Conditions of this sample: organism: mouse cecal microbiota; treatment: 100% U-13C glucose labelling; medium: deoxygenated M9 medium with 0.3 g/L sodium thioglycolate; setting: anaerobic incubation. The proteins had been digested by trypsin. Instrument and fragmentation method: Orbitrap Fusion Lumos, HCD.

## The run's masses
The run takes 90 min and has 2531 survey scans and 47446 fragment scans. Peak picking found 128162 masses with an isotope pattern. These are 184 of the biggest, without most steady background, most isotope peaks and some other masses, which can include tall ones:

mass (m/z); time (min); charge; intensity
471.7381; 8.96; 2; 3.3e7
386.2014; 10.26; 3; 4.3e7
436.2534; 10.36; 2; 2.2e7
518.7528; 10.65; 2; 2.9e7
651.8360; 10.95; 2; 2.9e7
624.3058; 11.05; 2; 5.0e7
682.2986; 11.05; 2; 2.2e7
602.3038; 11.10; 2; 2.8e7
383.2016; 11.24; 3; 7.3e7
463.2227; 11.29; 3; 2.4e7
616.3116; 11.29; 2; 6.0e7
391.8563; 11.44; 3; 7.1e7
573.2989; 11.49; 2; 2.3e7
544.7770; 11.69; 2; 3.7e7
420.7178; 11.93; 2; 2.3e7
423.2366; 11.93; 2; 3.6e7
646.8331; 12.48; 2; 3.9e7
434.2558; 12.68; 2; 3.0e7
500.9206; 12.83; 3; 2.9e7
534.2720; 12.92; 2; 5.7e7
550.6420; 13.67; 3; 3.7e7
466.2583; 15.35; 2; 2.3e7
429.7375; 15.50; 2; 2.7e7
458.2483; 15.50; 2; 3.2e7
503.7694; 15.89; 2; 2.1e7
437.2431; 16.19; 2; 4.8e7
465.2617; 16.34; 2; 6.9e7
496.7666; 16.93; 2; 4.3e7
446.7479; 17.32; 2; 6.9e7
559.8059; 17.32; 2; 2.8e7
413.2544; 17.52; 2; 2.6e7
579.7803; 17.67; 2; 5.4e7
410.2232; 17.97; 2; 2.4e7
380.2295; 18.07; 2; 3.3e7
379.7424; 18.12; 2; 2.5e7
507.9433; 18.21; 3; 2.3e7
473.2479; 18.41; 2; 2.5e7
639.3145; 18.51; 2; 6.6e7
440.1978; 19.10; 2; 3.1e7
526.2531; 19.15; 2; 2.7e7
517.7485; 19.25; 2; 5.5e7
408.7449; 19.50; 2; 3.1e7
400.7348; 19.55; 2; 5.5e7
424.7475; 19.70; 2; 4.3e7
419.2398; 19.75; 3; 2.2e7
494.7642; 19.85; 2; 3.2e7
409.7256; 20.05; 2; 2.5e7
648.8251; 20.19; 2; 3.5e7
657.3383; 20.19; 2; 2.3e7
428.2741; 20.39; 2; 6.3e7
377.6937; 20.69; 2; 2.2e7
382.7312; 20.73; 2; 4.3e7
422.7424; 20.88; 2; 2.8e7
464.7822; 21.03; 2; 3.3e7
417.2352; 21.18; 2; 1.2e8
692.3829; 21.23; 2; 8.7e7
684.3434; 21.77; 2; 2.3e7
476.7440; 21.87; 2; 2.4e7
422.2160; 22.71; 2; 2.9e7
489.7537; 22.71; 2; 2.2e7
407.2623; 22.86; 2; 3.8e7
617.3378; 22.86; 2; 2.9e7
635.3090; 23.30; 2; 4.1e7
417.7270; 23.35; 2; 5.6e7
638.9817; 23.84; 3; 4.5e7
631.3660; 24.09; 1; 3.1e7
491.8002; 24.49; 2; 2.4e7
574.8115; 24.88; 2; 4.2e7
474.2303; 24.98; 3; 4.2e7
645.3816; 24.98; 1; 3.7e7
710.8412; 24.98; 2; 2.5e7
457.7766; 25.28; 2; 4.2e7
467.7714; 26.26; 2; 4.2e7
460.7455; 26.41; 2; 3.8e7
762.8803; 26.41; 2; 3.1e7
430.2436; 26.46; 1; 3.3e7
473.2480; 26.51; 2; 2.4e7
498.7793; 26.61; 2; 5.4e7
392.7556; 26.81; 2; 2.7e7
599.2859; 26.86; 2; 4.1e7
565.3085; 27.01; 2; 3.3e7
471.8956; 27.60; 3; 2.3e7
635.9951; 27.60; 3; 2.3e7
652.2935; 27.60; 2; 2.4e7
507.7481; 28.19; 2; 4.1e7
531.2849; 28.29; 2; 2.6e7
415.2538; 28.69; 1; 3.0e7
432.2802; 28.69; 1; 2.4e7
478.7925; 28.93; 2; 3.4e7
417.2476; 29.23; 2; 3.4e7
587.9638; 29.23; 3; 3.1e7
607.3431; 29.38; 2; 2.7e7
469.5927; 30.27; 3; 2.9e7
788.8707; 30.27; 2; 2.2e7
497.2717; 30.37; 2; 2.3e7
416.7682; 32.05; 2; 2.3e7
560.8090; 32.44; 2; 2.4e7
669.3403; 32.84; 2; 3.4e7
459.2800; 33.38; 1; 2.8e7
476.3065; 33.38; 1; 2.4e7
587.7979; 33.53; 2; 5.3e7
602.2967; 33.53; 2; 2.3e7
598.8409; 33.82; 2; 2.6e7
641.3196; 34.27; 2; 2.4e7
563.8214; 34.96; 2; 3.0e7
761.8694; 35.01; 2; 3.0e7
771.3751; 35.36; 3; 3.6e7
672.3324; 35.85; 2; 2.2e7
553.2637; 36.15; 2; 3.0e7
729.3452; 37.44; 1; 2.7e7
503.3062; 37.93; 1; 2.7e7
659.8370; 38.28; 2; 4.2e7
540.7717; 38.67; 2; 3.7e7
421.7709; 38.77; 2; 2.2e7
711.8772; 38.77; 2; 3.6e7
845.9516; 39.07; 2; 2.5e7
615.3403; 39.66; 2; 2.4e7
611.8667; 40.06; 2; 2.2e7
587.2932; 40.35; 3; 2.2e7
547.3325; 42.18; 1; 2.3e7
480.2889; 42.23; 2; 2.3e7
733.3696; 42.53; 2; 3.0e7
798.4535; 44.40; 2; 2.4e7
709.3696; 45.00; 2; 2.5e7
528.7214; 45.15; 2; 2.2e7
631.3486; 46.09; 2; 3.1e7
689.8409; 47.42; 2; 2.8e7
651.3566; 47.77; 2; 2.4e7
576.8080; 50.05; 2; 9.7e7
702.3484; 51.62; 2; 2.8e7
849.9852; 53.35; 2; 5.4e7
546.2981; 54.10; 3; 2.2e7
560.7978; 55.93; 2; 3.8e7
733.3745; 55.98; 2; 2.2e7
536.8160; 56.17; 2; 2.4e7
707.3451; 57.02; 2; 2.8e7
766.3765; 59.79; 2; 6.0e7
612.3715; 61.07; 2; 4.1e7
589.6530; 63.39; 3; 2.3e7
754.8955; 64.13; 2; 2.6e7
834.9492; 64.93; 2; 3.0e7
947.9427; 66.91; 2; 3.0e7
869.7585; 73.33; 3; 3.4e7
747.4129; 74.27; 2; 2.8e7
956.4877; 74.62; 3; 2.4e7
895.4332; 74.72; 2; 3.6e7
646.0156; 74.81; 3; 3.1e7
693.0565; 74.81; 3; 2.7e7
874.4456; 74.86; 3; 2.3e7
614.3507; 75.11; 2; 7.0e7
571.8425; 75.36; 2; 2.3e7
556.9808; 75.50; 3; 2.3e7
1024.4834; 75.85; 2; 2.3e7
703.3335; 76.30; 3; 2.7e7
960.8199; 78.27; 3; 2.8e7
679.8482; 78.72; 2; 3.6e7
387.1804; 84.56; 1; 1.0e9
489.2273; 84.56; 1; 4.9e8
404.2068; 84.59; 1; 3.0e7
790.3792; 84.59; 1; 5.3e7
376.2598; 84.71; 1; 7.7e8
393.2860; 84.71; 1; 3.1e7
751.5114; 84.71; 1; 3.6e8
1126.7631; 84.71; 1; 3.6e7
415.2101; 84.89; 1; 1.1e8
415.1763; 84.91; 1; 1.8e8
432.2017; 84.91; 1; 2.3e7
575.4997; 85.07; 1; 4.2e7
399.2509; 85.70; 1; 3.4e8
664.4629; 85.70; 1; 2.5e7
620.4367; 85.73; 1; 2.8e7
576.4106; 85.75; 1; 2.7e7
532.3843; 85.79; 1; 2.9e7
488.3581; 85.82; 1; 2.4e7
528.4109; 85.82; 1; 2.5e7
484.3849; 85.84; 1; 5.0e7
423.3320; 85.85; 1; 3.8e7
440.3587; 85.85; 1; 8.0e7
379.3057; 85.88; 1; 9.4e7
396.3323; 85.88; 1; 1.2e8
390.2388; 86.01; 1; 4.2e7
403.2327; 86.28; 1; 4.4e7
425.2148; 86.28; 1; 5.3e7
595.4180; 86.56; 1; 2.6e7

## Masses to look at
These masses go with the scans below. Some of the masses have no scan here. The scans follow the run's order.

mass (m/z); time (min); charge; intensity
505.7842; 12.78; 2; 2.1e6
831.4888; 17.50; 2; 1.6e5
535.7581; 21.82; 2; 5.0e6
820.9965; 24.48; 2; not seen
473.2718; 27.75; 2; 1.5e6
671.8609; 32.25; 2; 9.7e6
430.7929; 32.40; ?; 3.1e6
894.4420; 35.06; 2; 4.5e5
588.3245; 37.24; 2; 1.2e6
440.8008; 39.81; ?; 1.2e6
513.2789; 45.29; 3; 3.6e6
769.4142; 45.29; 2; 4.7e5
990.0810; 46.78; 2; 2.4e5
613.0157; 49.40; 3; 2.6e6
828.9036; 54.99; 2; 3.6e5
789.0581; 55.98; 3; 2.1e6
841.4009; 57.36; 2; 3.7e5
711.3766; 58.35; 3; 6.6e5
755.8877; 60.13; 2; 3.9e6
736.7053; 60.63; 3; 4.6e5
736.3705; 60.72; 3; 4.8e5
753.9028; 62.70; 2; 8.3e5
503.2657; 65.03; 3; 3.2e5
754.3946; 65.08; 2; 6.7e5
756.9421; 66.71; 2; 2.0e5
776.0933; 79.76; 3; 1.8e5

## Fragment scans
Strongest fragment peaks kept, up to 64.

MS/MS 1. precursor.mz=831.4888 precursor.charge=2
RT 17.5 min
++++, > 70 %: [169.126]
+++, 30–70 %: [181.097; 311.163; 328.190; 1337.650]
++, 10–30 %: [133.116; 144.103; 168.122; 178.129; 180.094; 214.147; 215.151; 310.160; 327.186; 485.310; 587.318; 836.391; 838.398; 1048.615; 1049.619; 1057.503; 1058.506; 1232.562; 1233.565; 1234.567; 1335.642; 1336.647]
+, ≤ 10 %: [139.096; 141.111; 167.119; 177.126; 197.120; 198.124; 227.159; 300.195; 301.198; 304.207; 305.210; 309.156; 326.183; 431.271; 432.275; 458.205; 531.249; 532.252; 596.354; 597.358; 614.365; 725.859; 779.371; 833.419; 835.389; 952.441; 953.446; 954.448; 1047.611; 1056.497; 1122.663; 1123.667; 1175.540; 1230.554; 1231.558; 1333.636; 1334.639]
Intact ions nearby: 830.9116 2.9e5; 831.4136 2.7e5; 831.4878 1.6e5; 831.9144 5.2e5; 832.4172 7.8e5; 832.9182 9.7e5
Proposed sequence: not identified

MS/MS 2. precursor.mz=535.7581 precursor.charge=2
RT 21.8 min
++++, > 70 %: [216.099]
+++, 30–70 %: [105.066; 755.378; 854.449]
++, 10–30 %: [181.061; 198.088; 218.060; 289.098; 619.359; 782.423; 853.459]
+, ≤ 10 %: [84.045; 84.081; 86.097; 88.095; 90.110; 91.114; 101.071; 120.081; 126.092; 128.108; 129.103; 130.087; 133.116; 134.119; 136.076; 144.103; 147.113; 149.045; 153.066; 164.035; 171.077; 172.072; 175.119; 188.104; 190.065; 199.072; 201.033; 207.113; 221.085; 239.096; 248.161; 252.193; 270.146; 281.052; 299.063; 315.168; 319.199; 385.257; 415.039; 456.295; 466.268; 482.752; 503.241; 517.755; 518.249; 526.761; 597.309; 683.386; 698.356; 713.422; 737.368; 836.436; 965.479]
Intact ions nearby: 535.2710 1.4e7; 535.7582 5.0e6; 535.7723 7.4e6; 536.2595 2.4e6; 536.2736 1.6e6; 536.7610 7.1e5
Proposed sequence: GC[Carbamidomethyl]AYYAPIR
How sure: confident
What each peak is:
- 619.359: y5+
- 853.459: y7+
- 782.423: y6+
- 218.060: b2+
- 289.098: b3+
- 456.295: y4+
- 86.097: Imm-L/I
- 136.076: Imm-Y
- 385.257: y3+
- 836.436: y7-NH3+
- 175.119: y1+
- 190.065: a2+

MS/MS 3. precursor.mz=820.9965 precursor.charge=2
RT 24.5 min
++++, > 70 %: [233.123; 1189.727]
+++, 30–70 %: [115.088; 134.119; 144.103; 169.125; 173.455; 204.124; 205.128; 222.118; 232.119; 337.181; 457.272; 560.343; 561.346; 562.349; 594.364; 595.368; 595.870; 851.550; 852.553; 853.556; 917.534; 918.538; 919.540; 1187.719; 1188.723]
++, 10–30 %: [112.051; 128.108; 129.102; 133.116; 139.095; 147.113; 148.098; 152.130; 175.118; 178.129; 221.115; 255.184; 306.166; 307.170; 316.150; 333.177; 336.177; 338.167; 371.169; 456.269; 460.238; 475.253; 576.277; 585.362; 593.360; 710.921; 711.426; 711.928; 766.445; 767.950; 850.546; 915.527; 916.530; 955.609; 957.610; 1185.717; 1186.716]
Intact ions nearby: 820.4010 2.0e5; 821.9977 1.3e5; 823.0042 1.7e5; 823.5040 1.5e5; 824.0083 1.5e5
Proposed sequence: VLELLRKNNQITAK picked at isotope +1
How sure: possible
What each peak is:
- 919.540: y8+ 3rd isotope
- 918.538: y8+ 2nd isotope
- 853.556: b7+ isotope
- 917.534: y8+ isotope
- 852.553: b7+
- 561.346: y5+ isotope
- 560.343: y5+
- 916.530: y8+
- 1186.716: y10+ isotope
- 1185.717: y10+
- 129.102: y1-H2O+
- 593.360: y10++
- 711.928: b12++
- 147.113: y1+

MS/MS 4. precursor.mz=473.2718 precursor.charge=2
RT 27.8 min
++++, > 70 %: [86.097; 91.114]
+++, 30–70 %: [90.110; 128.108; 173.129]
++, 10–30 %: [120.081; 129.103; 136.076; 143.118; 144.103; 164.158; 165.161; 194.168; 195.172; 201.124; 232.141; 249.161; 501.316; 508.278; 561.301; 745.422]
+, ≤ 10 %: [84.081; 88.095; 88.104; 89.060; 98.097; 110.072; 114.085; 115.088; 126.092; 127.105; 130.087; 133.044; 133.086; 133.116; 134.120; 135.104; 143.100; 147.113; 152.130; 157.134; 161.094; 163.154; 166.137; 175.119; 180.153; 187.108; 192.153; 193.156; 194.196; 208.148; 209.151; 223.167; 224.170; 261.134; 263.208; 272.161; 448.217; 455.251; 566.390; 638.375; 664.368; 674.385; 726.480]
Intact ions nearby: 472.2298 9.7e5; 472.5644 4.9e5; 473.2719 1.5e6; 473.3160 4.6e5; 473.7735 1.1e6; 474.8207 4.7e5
Proposed sequence: SIALITDGR
How sure: probable
What each peak is:
- 86.097: Imm-L/I
- 173.129: a2+
- 745.422: y7+
- 201.124: b2+
- 561.301: y5+
- 232.141: y2+
- 272.161: b3+
- 448.217: y4+
- 674.385: y6+
- 175.119: y1+

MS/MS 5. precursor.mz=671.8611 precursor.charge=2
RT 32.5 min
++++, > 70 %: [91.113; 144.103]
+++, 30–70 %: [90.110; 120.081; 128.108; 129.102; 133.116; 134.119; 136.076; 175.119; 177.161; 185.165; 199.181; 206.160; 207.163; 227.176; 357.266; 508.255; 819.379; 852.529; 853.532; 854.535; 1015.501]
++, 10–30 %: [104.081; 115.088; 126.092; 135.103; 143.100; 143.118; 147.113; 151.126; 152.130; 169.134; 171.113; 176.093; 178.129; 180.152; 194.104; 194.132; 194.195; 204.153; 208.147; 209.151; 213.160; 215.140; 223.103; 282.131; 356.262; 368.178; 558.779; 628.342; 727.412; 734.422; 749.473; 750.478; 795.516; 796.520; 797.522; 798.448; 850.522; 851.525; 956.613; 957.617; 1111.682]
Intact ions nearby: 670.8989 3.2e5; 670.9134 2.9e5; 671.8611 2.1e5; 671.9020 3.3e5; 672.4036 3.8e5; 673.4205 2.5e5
Proposed sequence: LITPVAC[Carbamidomethyl]DQGLR
How sure: probable
What each peak is:
- 199.181: a2+
- 1015.501: y9+
- 227.176: b2+
- 819.379: y7+
- 508.255: y9++
- 175.119: y1+
- 558.779: y10++

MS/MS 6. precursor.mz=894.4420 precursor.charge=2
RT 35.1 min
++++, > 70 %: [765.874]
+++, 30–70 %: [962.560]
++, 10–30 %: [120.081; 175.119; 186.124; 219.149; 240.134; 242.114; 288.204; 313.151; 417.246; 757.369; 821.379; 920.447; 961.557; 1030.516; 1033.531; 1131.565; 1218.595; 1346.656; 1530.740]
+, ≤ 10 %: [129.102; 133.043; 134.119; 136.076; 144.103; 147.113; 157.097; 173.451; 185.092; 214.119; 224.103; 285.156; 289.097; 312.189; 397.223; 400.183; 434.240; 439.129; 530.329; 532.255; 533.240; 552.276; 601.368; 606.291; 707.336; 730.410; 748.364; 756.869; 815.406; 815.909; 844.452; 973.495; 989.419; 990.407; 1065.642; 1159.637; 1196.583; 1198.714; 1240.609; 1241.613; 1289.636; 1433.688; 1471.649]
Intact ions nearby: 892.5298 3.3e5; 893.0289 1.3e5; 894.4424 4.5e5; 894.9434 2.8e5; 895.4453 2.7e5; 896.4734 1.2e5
Proposed sequence: ASVPSGASTGENEALELR
How sure: confident
What each peak is:
- 765.874: y15++
- 1030.516: y9+
- 1218.595: y11+
- 313.151: internal PSGA
- 1131.565: y10+
- 240.134: b3-H2O+
- 1530.740: y15+
- 288.204: y2+
- 1346.656: y13+
- 417.246: y3+
- 175.119: y1+
- 757.369: y15-H2O++ isotope
- 242.114: internal PSG
- 185.092: internal PS
- 601.368: y5+
- 844.452: y7+
- 756.869: y15-H2O++
- 1433.688: y14+
- 815.909: y16++ isotope
- 157.097: internal PS-CO
- 400.183: internal PSGAS
- 973.495: y8+
- 815.406: y16++
- 1289.636: y12+
- 530.329: y4+
- 730.410: y6+
- 552.276: b7-H2O+
- 224.103: internal PSG-H2O

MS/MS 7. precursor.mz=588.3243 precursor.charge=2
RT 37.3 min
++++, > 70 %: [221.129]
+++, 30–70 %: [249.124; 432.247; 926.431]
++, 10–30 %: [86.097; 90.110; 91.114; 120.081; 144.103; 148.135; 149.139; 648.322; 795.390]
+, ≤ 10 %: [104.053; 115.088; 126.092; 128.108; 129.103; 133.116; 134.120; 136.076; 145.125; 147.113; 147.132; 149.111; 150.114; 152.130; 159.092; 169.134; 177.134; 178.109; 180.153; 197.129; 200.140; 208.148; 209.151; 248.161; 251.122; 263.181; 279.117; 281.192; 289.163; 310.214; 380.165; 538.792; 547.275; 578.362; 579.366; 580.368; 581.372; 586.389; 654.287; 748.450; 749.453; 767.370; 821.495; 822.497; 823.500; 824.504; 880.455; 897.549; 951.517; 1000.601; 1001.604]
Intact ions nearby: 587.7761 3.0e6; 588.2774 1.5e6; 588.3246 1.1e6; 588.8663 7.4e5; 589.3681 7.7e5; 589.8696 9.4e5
Proposed sequence: VPVLISYDNR
How sure: probable
What each peak is:
- 86.097: Imm-L/I
- 197.129: b2+
- 136.076: Imm-Y
- 169.134: a2+
- 654.287: y5+
- 767.370: y6+
- 880.455: y7+
- 289.163: y2+
- 538.792: y9++

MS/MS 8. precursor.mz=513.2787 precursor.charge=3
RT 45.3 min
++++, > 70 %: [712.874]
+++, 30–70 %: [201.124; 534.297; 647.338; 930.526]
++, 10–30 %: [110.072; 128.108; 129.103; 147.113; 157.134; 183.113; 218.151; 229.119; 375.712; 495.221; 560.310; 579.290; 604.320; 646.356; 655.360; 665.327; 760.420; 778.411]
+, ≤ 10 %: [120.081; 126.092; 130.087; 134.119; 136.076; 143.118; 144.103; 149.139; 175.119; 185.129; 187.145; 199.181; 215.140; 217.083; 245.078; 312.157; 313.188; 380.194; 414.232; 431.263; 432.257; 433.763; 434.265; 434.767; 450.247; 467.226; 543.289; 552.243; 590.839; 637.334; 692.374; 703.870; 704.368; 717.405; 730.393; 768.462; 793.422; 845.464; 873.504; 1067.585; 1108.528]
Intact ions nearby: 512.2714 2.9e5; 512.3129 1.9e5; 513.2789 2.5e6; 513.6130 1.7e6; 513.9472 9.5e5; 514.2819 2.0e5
Proposed sequence: LDELHGLLSENVAK
How sure: confident
What each peak is:
- 712.874: y13++
- 647.338: y6+
- 534.297: y10++
- 201.124: a2+
- 930.526: y9+
- 760.420: y7+
- 229.119: b2+
- 778.411: b7+
- 655.360: y12++
- 218.151: y2+
- 147.113: y1+
- 110.072: Imm-H
- 129.103: y1-H2O+
- 665.327: b6+
- 646.356: y12-H2O++
- 560.310: y5+
- 495.221: internal DELH
- 431.263: y4+
- 704.368: y13-H2O++ isotope
- 590.839: y11++
- 130.087: y1-NH3+
- 703.870: y13-H2O++
- 245.078: internal DE
- 1067.585: y10+
- 873.504: y8+
- 414.232: y4-NH3+
- 380.194: internal ELH
- 217.083: internal SE
- 637.334: a6+

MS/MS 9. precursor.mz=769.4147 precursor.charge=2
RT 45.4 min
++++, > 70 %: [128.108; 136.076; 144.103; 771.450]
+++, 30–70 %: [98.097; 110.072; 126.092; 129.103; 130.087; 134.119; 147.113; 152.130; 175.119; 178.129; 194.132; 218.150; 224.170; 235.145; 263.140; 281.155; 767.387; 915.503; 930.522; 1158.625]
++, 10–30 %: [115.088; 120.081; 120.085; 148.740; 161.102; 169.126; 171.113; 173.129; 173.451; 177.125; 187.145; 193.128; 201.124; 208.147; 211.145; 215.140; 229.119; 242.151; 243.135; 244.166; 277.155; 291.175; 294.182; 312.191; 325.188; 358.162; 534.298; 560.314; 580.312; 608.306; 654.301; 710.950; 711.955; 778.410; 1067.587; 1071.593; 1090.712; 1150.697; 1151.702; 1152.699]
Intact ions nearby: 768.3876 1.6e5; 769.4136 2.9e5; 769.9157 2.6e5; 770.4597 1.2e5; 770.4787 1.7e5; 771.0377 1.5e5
Same neutral mass as scan 8, in a different charge state and at about the same time. Recurring here: scan 8's b2+, b7+, y1+, y2+, y9+, y10+ and y10++.
Proposed sequence: LDELHGLLSENVAK
How sure: confident
What each peak is:
- 129.103: y1-H2O+
- 147.113: y1+
- 930.522: y9+
- 110.072: Imm-H
- 130.087: y1-NH3+
- 218.150: y2+
- 534.298: y10++
- 229.119: b2+
- 201.124: a2+
- 358.162: b3+
- 1067.587: y10+
- 608.306: b5+
- 580.312: a5+
- 778.410: b7+

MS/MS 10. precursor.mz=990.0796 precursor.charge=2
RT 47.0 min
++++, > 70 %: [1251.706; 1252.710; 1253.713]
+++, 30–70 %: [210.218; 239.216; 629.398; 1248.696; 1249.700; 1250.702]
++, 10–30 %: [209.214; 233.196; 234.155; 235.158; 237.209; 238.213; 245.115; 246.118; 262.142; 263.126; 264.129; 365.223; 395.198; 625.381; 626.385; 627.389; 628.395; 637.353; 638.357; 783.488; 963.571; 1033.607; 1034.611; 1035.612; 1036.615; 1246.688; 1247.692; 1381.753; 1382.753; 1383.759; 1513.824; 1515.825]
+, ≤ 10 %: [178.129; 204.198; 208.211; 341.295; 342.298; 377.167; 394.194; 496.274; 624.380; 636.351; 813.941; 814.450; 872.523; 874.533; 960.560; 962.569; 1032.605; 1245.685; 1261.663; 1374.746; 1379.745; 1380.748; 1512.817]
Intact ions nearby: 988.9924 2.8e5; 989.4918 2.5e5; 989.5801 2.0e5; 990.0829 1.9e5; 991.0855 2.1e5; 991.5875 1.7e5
Proposed sequence: none found

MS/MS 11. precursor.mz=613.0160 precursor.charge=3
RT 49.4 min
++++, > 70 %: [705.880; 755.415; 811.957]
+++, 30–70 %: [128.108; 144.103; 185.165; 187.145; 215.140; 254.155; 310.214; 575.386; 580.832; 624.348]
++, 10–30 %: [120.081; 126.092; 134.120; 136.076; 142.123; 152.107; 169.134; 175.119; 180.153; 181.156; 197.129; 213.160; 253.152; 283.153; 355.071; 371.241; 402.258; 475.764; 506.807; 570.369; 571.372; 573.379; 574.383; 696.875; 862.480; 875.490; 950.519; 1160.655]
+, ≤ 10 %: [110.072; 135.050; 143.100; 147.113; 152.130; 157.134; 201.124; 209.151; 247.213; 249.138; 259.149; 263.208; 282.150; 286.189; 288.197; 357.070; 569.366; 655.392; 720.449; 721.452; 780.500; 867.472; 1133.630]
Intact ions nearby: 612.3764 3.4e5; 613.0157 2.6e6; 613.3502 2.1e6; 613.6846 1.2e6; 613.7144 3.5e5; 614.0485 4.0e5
Proposed sequence: LTIVYSPLHGTGNIPVR
How sure: confident
What each peak is:
- 705.880: y13++
- 755.415: y14++
- 811.957: y15++
- 580.832: y11++
- 187.145: a2+
- 310.214: b3-H2O+
- 215.140: b2+
- 624.348: y12++
- 185.165: internal IV-CO
- 475.764: y9++
- 136.076: Imm-Y
- 950.519: y9+
- 862.480: y16++
- 197.129: b2-H2O+
- 1160.655: y11+
- 371.241: y3+
- 213.160: internal IV
- 696.875: y13-H2O++
- 175.119: y1+
- 110.072: Imm-H
- 655.392: y6+

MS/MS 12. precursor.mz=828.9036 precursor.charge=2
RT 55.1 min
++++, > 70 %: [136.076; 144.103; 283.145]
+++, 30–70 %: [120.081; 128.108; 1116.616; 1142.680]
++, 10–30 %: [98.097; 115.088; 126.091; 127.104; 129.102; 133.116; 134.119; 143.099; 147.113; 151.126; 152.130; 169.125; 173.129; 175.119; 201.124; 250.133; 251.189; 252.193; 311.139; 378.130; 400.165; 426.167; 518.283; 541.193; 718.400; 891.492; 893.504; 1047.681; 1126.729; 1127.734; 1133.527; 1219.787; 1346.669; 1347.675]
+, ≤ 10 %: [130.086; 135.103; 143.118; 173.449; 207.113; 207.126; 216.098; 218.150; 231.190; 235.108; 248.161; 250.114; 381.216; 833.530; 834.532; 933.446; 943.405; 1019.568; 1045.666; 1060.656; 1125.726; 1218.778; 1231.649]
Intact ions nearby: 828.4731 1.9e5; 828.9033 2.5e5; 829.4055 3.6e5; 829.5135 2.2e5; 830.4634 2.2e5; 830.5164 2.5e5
Proposed sequence: YFDDPSTITVEEIK
How sure: confident
What each peak is:
- 136.076: Imm-Y
- 283.145: a2+
- 120.081: Imm-F
- 1116.616: y10+
- 311.139: b2+
- 129.102: y1-H2O+
- 147.113: y1+
- 718.400: y6+
- 1347.675: y12+ isotope
- 1346.669: y12+
- 426.167: b3+
- 541.193: b4+
- 378.130: internal FDD
- 518.283: y4+
- 1019.568: y9+
- 130.086: y1-NH3+
- 1231.649: y11+

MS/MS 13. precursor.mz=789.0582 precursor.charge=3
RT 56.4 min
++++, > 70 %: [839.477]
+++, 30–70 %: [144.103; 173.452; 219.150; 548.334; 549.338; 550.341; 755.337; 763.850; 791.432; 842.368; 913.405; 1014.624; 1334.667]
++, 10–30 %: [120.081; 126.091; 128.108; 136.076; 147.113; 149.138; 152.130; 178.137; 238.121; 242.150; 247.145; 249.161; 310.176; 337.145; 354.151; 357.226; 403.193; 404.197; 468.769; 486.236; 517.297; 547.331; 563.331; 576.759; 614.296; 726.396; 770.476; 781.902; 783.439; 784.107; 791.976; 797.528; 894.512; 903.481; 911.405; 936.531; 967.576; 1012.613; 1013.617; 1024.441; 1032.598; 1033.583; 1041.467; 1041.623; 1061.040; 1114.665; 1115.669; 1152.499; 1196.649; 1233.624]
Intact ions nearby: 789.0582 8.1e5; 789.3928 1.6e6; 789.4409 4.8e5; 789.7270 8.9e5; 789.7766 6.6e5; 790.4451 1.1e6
Proposed sequence: LYGGVHVLPPYQQASGSDWYK
How sure: confident
What each peak is:
- 839.477: b8+
- 913.405: y8+
- 842.368: y7+
- 763.850: y13++
- 755.337: y6+
- 468.769: b9++
- 136.076: Imm-Y
- 726.396: b7+
- 1196.649: b11+
- 1041.467: y9+
- 486.236: internal PPYQ
- 1024.441: y9-NH3+
- 517.297: b10++
- 1152.499: y10-NH3+
- 147.113: y1+
- 936.531: b9+
- 249.161: a2+
- 614.296: internal PPYQQ
- 1033.583: b10+
- 310.176: y2+

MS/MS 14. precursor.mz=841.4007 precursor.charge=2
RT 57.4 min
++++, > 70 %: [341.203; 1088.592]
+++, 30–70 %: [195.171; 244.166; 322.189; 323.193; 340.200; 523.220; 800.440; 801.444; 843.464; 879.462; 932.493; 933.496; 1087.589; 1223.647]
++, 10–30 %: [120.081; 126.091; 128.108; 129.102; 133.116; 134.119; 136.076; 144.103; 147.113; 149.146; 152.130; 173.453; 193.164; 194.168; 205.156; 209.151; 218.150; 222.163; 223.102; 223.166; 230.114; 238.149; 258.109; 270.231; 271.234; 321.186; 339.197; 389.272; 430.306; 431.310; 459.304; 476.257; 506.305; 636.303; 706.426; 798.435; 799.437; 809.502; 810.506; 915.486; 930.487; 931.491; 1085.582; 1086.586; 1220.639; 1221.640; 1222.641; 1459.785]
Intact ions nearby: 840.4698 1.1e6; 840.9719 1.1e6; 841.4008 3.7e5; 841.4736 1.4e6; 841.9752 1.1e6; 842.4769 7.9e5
Proposed sequence: QELDDTTPYFDIPK
How sure: probable
What each peak is:
- 244.166: y2+
- 879.462: y7+
- 258.109: b2+
- 136.076: Imm-Y
- 129.102: y1-H2O+
- 230.114: a2+
- 147.113: y1+
- 120.081: Imm-F

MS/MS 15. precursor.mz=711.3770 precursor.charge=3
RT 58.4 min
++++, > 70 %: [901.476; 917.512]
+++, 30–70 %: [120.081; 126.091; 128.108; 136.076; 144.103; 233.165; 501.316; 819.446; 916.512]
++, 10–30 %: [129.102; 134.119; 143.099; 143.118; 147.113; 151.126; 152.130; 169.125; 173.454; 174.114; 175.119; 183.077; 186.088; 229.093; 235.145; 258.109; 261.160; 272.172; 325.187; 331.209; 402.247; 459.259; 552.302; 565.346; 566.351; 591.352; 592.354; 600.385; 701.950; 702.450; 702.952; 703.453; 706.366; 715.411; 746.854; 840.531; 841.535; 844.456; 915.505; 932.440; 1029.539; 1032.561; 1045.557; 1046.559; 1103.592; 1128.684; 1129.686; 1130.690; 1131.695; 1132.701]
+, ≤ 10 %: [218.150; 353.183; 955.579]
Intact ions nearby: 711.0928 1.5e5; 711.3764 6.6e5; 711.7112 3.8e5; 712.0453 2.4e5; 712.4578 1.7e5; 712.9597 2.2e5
Proposed sequence: KLMGEFLVNAQGEDVVAGVR
How sure: confident
What each peak is:
- 901.476: y9+
- 120.081: Imm-F
- 819.446: b7+
- 501.316: y5+
- 175.119: y1+
- 1029.539: y10+
- 715.411: y7+
- 402.247: y4+
- 706.366: b6+
- 331.209: y3+
- 600.385: y6+
- 844.456: y8+
- 1032.561: b9+
- 1103.592: b10+
- 552.302: b10++

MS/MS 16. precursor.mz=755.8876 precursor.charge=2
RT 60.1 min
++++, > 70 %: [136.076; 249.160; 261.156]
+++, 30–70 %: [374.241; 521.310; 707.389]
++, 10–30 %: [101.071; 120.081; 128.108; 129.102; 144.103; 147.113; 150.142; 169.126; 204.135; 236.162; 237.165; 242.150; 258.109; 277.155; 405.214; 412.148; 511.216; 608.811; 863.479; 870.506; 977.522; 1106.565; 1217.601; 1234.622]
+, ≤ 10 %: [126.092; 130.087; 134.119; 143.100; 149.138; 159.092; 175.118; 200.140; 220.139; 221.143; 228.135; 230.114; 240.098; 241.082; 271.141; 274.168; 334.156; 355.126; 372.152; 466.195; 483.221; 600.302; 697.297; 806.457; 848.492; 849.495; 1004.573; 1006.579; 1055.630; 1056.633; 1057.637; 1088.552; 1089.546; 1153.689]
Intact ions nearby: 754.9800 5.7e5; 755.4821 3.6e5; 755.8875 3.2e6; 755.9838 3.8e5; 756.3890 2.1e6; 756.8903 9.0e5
Proposed sequence: YLQQ[Deamidated]NGVWFIGGK
How sure: probable
Next best: YLQQN[Deamidated]GVWFIGGK - unlikely
The peaks do not settle the modification site.
What each peak is under the best match:
- 249.160: a2+
- 136.076: Imm-Y
- 261.156: y3+
- 707.389: y6+
- 521.310: y5+
- 374.241: y4+
- 1106.565: y10+
- 977.522: y9+
- 277.155: b2+
- 863.479: y8+
- 101.071: Imm-Q
- 258.109: internal QQ[Deamidated]
- 204.135: y2+
- 405.214: b3+
- 129.102: y1-H2O+
- 1217.601: y11-NH3+
- 1234.622: y11+
- 242.150: internal LQ
- 147.113: y1+
- 120.081: Imm-F
- 159.092: Imm-W
- 806.457: y7+
- 230.114: internal QQ[Deamidated]-CO
- 334.156: internal WF
- 1089.546: y10-NH3+
- 271.141: internal NGV
- 130.087: y1-NH3+
- 228.135: internal IGG
- 372.152: internal QQ[Deamidated]N

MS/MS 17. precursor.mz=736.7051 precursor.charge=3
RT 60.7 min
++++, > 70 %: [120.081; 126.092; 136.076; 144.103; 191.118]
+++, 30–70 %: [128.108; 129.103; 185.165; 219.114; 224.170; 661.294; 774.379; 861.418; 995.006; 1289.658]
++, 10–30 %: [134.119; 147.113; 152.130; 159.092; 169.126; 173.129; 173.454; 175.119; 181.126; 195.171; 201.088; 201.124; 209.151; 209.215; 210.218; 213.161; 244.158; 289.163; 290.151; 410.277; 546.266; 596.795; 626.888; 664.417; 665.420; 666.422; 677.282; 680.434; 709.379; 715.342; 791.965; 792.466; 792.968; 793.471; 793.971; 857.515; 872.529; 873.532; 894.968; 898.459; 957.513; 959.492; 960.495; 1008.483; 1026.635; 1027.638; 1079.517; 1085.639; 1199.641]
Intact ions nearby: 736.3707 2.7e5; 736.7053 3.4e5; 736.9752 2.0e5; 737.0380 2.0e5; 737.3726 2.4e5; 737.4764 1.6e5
Proposed sequence: AFAEEEIKPIAFSLDQENR picked at isotope +1
How sure: confident
What each peak is:
- 191.118: a2+
- 120.081: Imm-F
- 661.294: y5+
- 861.418: y7+
- 995.006: y17++
- 219.114: b2+
- 1289.658: y11+
- 774.379: y6+
- 546.266: y4+
- 959.492: y16++
- 175.119: y1+
- 1008.483: y8+
- 290.151: b3+
- 894.968: y15++
- 709.379: y12++
- 677.282: b6+
- 1199.641: b11+
- 289.163: y2+
- 410.277: internal KPIA
- 1079.517: y9+

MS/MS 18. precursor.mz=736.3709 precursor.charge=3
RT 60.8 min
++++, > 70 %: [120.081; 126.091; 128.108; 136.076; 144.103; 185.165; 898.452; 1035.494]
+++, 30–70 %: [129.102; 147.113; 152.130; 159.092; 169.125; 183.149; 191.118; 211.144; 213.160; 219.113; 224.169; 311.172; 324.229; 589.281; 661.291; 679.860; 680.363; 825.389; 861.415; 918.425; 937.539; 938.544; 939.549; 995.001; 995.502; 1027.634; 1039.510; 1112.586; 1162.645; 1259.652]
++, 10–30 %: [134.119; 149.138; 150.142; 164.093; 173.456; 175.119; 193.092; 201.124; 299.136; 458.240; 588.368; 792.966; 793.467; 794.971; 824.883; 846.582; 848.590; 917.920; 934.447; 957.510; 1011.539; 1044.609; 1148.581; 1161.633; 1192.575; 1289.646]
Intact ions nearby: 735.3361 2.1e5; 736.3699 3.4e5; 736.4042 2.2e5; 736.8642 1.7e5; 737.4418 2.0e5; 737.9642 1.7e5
Proposed sequence: AFAEEEIKPIAFSLDQENR
How sure: probable
What each peak is:
- 120.081: Imm-F
- 191.118: a2+
- 995.502: y17++ isotope
- 661.291: y5+
- 861.415: y7+
- 995.001: y17++
- 219.113: b2+
- 175.119: y1+
- 1289.646: y11+

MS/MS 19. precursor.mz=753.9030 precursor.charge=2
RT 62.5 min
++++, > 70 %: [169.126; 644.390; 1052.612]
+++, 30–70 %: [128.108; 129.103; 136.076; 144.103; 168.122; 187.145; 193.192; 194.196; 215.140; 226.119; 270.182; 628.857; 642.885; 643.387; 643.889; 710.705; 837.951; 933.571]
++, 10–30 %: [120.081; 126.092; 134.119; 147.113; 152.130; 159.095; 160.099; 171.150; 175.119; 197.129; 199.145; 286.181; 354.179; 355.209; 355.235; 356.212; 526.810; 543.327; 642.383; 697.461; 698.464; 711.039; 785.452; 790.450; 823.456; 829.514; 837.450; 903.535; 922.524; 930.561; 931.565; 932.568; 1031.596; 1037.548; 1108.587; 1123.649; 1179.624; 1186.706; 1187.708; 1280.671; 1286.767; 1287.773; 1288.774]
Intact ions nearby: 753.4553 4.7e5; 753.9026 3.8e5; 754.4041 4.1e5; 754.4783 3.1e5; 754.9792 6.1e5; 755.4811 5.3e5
Proposed sequence: YSPQQLSAMILQK
How sure: probable
What each peak is:
- 129.103: y1-H2O+
- 628.857: y11++
- 136.076: Imm-Y
- 790.450: y7+
- 147.113: y1+
- 903.535: y8+
- 1031.596: y9+

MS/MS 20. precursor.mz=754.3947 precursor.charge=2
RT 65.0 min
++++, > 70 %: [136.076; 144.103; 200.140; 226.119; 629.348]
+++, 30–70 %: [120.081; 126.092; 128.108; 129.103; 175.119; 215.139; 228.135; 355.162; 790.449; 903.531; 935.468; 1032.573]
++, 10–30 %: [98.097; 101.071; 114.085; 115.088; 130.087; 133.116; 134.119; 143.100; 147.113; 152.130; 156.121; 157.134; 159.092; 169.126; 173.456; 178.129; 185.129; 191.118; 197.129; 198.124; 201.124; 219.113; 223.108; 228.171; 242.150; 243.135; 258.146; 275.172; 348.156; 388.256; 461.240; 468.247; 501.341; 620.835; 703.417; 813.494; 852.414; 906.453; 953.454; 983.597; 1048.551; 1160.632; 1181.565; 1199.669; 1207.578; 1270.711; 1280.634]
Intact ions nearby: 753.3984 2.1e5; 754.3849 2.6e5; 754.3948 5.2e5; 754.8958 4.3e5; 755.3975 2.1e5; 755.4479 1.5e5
Against scan 19, the neutral mass is about 0.98 Da heavier. The peaks in common include scan 19's y1+, y7+ and y8+. Shifted by that mass, divided by the ion's charge: scan 19's y9+ to 1032.573, y11++ to 629.348.
Proposed sequence: YSPQQ[Deamidated]LSAMILQK
How sure: probable
What each peak is:
- 136.076: Imm-Y
- 629.348: y11++
- 355.162: internal PQQ[Deamidated]
- 790.449: y7+
- 1032.573: y9+
- 903.531: y8+
- 129.103: y1-H2O+
- 388.256: y3+
- 147.113: y1+
- 348.156: b3+
- 223.108: a2+
- 468.247: internal PQQ[Deamidated]L
- 620.835: y11-NH3++
- 275.172: y2+
- 258.146: y2-NH3+
- 130.087: y1-NH3+
- 703.417: y6+
- 501.341: y4+
- 101.071: Imm-Q
- 1160.632: y10+

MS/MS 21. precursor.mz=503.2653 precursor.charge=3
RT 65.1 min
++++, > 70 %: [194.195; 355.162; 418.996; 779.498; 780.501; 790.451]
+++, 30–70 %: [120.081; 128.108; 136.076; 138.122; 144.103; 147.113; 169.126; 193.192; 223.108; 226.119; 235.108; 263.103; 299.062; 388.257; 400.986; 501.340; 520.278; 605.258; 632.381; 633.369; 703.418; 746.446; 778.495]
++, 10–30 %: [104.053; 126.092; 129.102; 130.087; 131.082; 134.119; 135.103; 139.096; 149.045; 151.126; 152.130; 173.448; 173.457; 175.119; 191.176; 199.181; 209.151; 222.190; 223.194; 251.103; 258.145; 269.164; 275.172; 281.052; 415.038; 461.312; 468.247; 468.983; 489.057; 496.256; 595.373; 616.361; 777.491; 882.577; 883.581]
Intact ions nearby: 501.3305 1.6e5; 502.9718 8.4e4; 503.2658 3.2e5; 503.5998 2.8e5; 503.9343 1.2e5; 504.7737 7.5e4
Same neutral mass as scan 20, in a different charge state and at about the same time. Recurring here: scan 20's y1+, y2+, y3+, y4+, y6+ and y7+.
Proposed sequence: YSPQQ[Deamidated]LSAMILQK
How sure: possible
Next best: YSPQ[Deamidated]QLSAMILQK - possible
The peaks do not settle the modification site.
What each peak is under the best match:
- 790.451: y7+
- 355.162: internal PQQ[Deamidated]
- 605.258: b5+
- 136.076: Imm-Y
- 632.381: y5+
- 388.257: y3+
- 501.340: y4+
- 703.418: y6+
- 223.108: a2+
- 147.113: y1+
- 129.102: y1-H2O+
- 275.172: y2+
- 251.103: b2+
- 104.053: Imm-M
- 258.145: y2-NH3+
- 468.247: internal PQQ[Deamidated]L
- 130.087: y1-NH3+

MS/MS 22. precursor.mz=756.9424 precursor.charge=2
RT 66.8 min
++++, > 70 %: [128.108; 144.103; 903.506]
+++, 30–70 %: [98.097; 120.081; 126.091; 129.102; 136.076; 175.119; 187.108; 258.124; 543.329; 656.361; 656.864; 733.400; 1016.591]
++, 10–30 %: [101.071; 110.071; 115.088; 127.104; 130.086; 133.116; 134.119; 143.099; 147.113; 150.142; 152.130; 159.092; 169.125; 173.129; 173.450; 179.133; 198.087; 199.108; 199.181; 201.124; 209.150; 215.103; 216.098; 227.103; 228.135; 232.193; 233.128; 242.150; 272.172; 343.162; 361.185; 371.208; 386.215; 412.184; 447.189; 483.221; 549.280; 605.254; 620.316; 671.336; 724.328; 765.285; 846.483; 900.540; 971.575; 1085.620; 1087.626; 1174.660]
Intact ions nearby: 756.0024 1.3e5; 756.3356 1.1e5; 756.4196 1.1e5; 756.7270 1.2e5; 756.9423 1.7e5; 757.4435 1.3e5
Proposed sequence: no confident match

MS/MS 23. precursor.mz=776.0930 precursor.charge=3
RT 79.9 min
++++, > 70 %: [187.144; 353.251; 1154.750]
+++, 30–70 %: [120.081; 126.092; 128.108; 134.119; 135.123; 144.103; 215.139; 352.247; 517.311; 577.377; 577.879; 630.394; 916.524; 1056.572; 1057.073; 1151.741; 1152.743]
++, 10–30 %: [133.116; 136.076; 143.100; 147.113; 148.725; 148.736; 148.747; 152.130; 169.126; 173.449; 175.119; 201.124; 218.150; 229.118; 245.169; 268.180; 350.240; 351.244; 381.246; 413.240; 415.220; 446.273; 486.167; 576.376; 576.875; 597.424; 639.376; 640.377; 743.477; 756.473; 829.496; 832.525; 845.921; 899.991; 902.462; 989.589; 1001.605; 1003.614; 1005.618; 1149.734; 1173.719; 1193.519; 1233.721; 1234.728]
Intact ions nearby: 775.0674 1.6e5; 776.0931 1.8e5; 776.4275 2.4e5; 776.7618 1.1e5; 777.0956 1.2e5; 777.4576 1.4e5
Proposed sequence: TIAEIFAIHDIETEIIAASIR
How sure: probable
What each peak is:
- 187.144: a2+
- 1057.073: y19++ isotope
- 1056.572: y19++
- 630.394: y6+
- 215.139: b2+
- 120.081: Imm-F
- 517.311: y5+
- 446.273: y4+
- 175.119: y1+
- 743.477: y7+
- 899.991: y16++
- 415.220: b4+

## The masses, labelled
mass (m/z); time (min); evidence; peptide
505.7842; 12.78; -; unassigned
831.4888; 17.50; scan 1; unassigned
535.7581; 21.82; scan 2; GC[Carbamidomethyl]AYYAPIR
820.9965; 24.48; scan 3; VLELLRKNNQITAK picked at isotope +1 (only a guess)
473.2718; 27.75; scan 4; SIALITDGR
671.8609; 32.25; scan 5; LITPVAC[Carbamidomethyl]DQGLR
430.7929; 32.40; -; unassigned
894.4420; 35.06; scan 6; ASVPSGASTGENEALELR
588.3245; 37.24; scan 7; VPVLISYDNR
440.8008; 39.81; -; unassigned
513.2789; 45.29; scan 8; LDELHGLLSENVAK
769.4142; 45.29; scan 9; LDELHGLLSENVAK
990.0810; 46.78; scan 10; unassigned
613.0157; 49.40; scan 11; LTIVYSPLHGTGNIPVR
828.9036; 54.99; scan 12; YFDDPSTITVEEIK
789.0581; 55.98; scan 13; LYGGVHVLPPYQQASGSDWYK
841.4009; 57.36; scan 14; QELDDTTPYFDIPK
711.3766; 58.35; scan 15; KLMGEFLVNAQGEDVVAGVR
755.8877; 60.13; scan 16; YLQQ[Deamidated]NGVWFIGGK (site uncertain)
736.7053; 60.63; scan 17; AFAEEEIKPIAFSLDQENR picked at isotope +1
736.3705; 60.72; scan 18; AFAEEEIKPIAFSLDQENR
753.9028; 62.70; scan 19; YSPQQLSAMILQK
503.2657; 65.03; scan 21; YSPQQ[Deamidated]LSAMILQK (site uncertain)
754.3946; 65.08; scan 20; YSPQQ[Deamidated]LSAMILQK
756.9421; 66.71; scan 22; unassigned
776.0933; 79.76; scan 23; TIAEIFAIHDIETEIIAASIR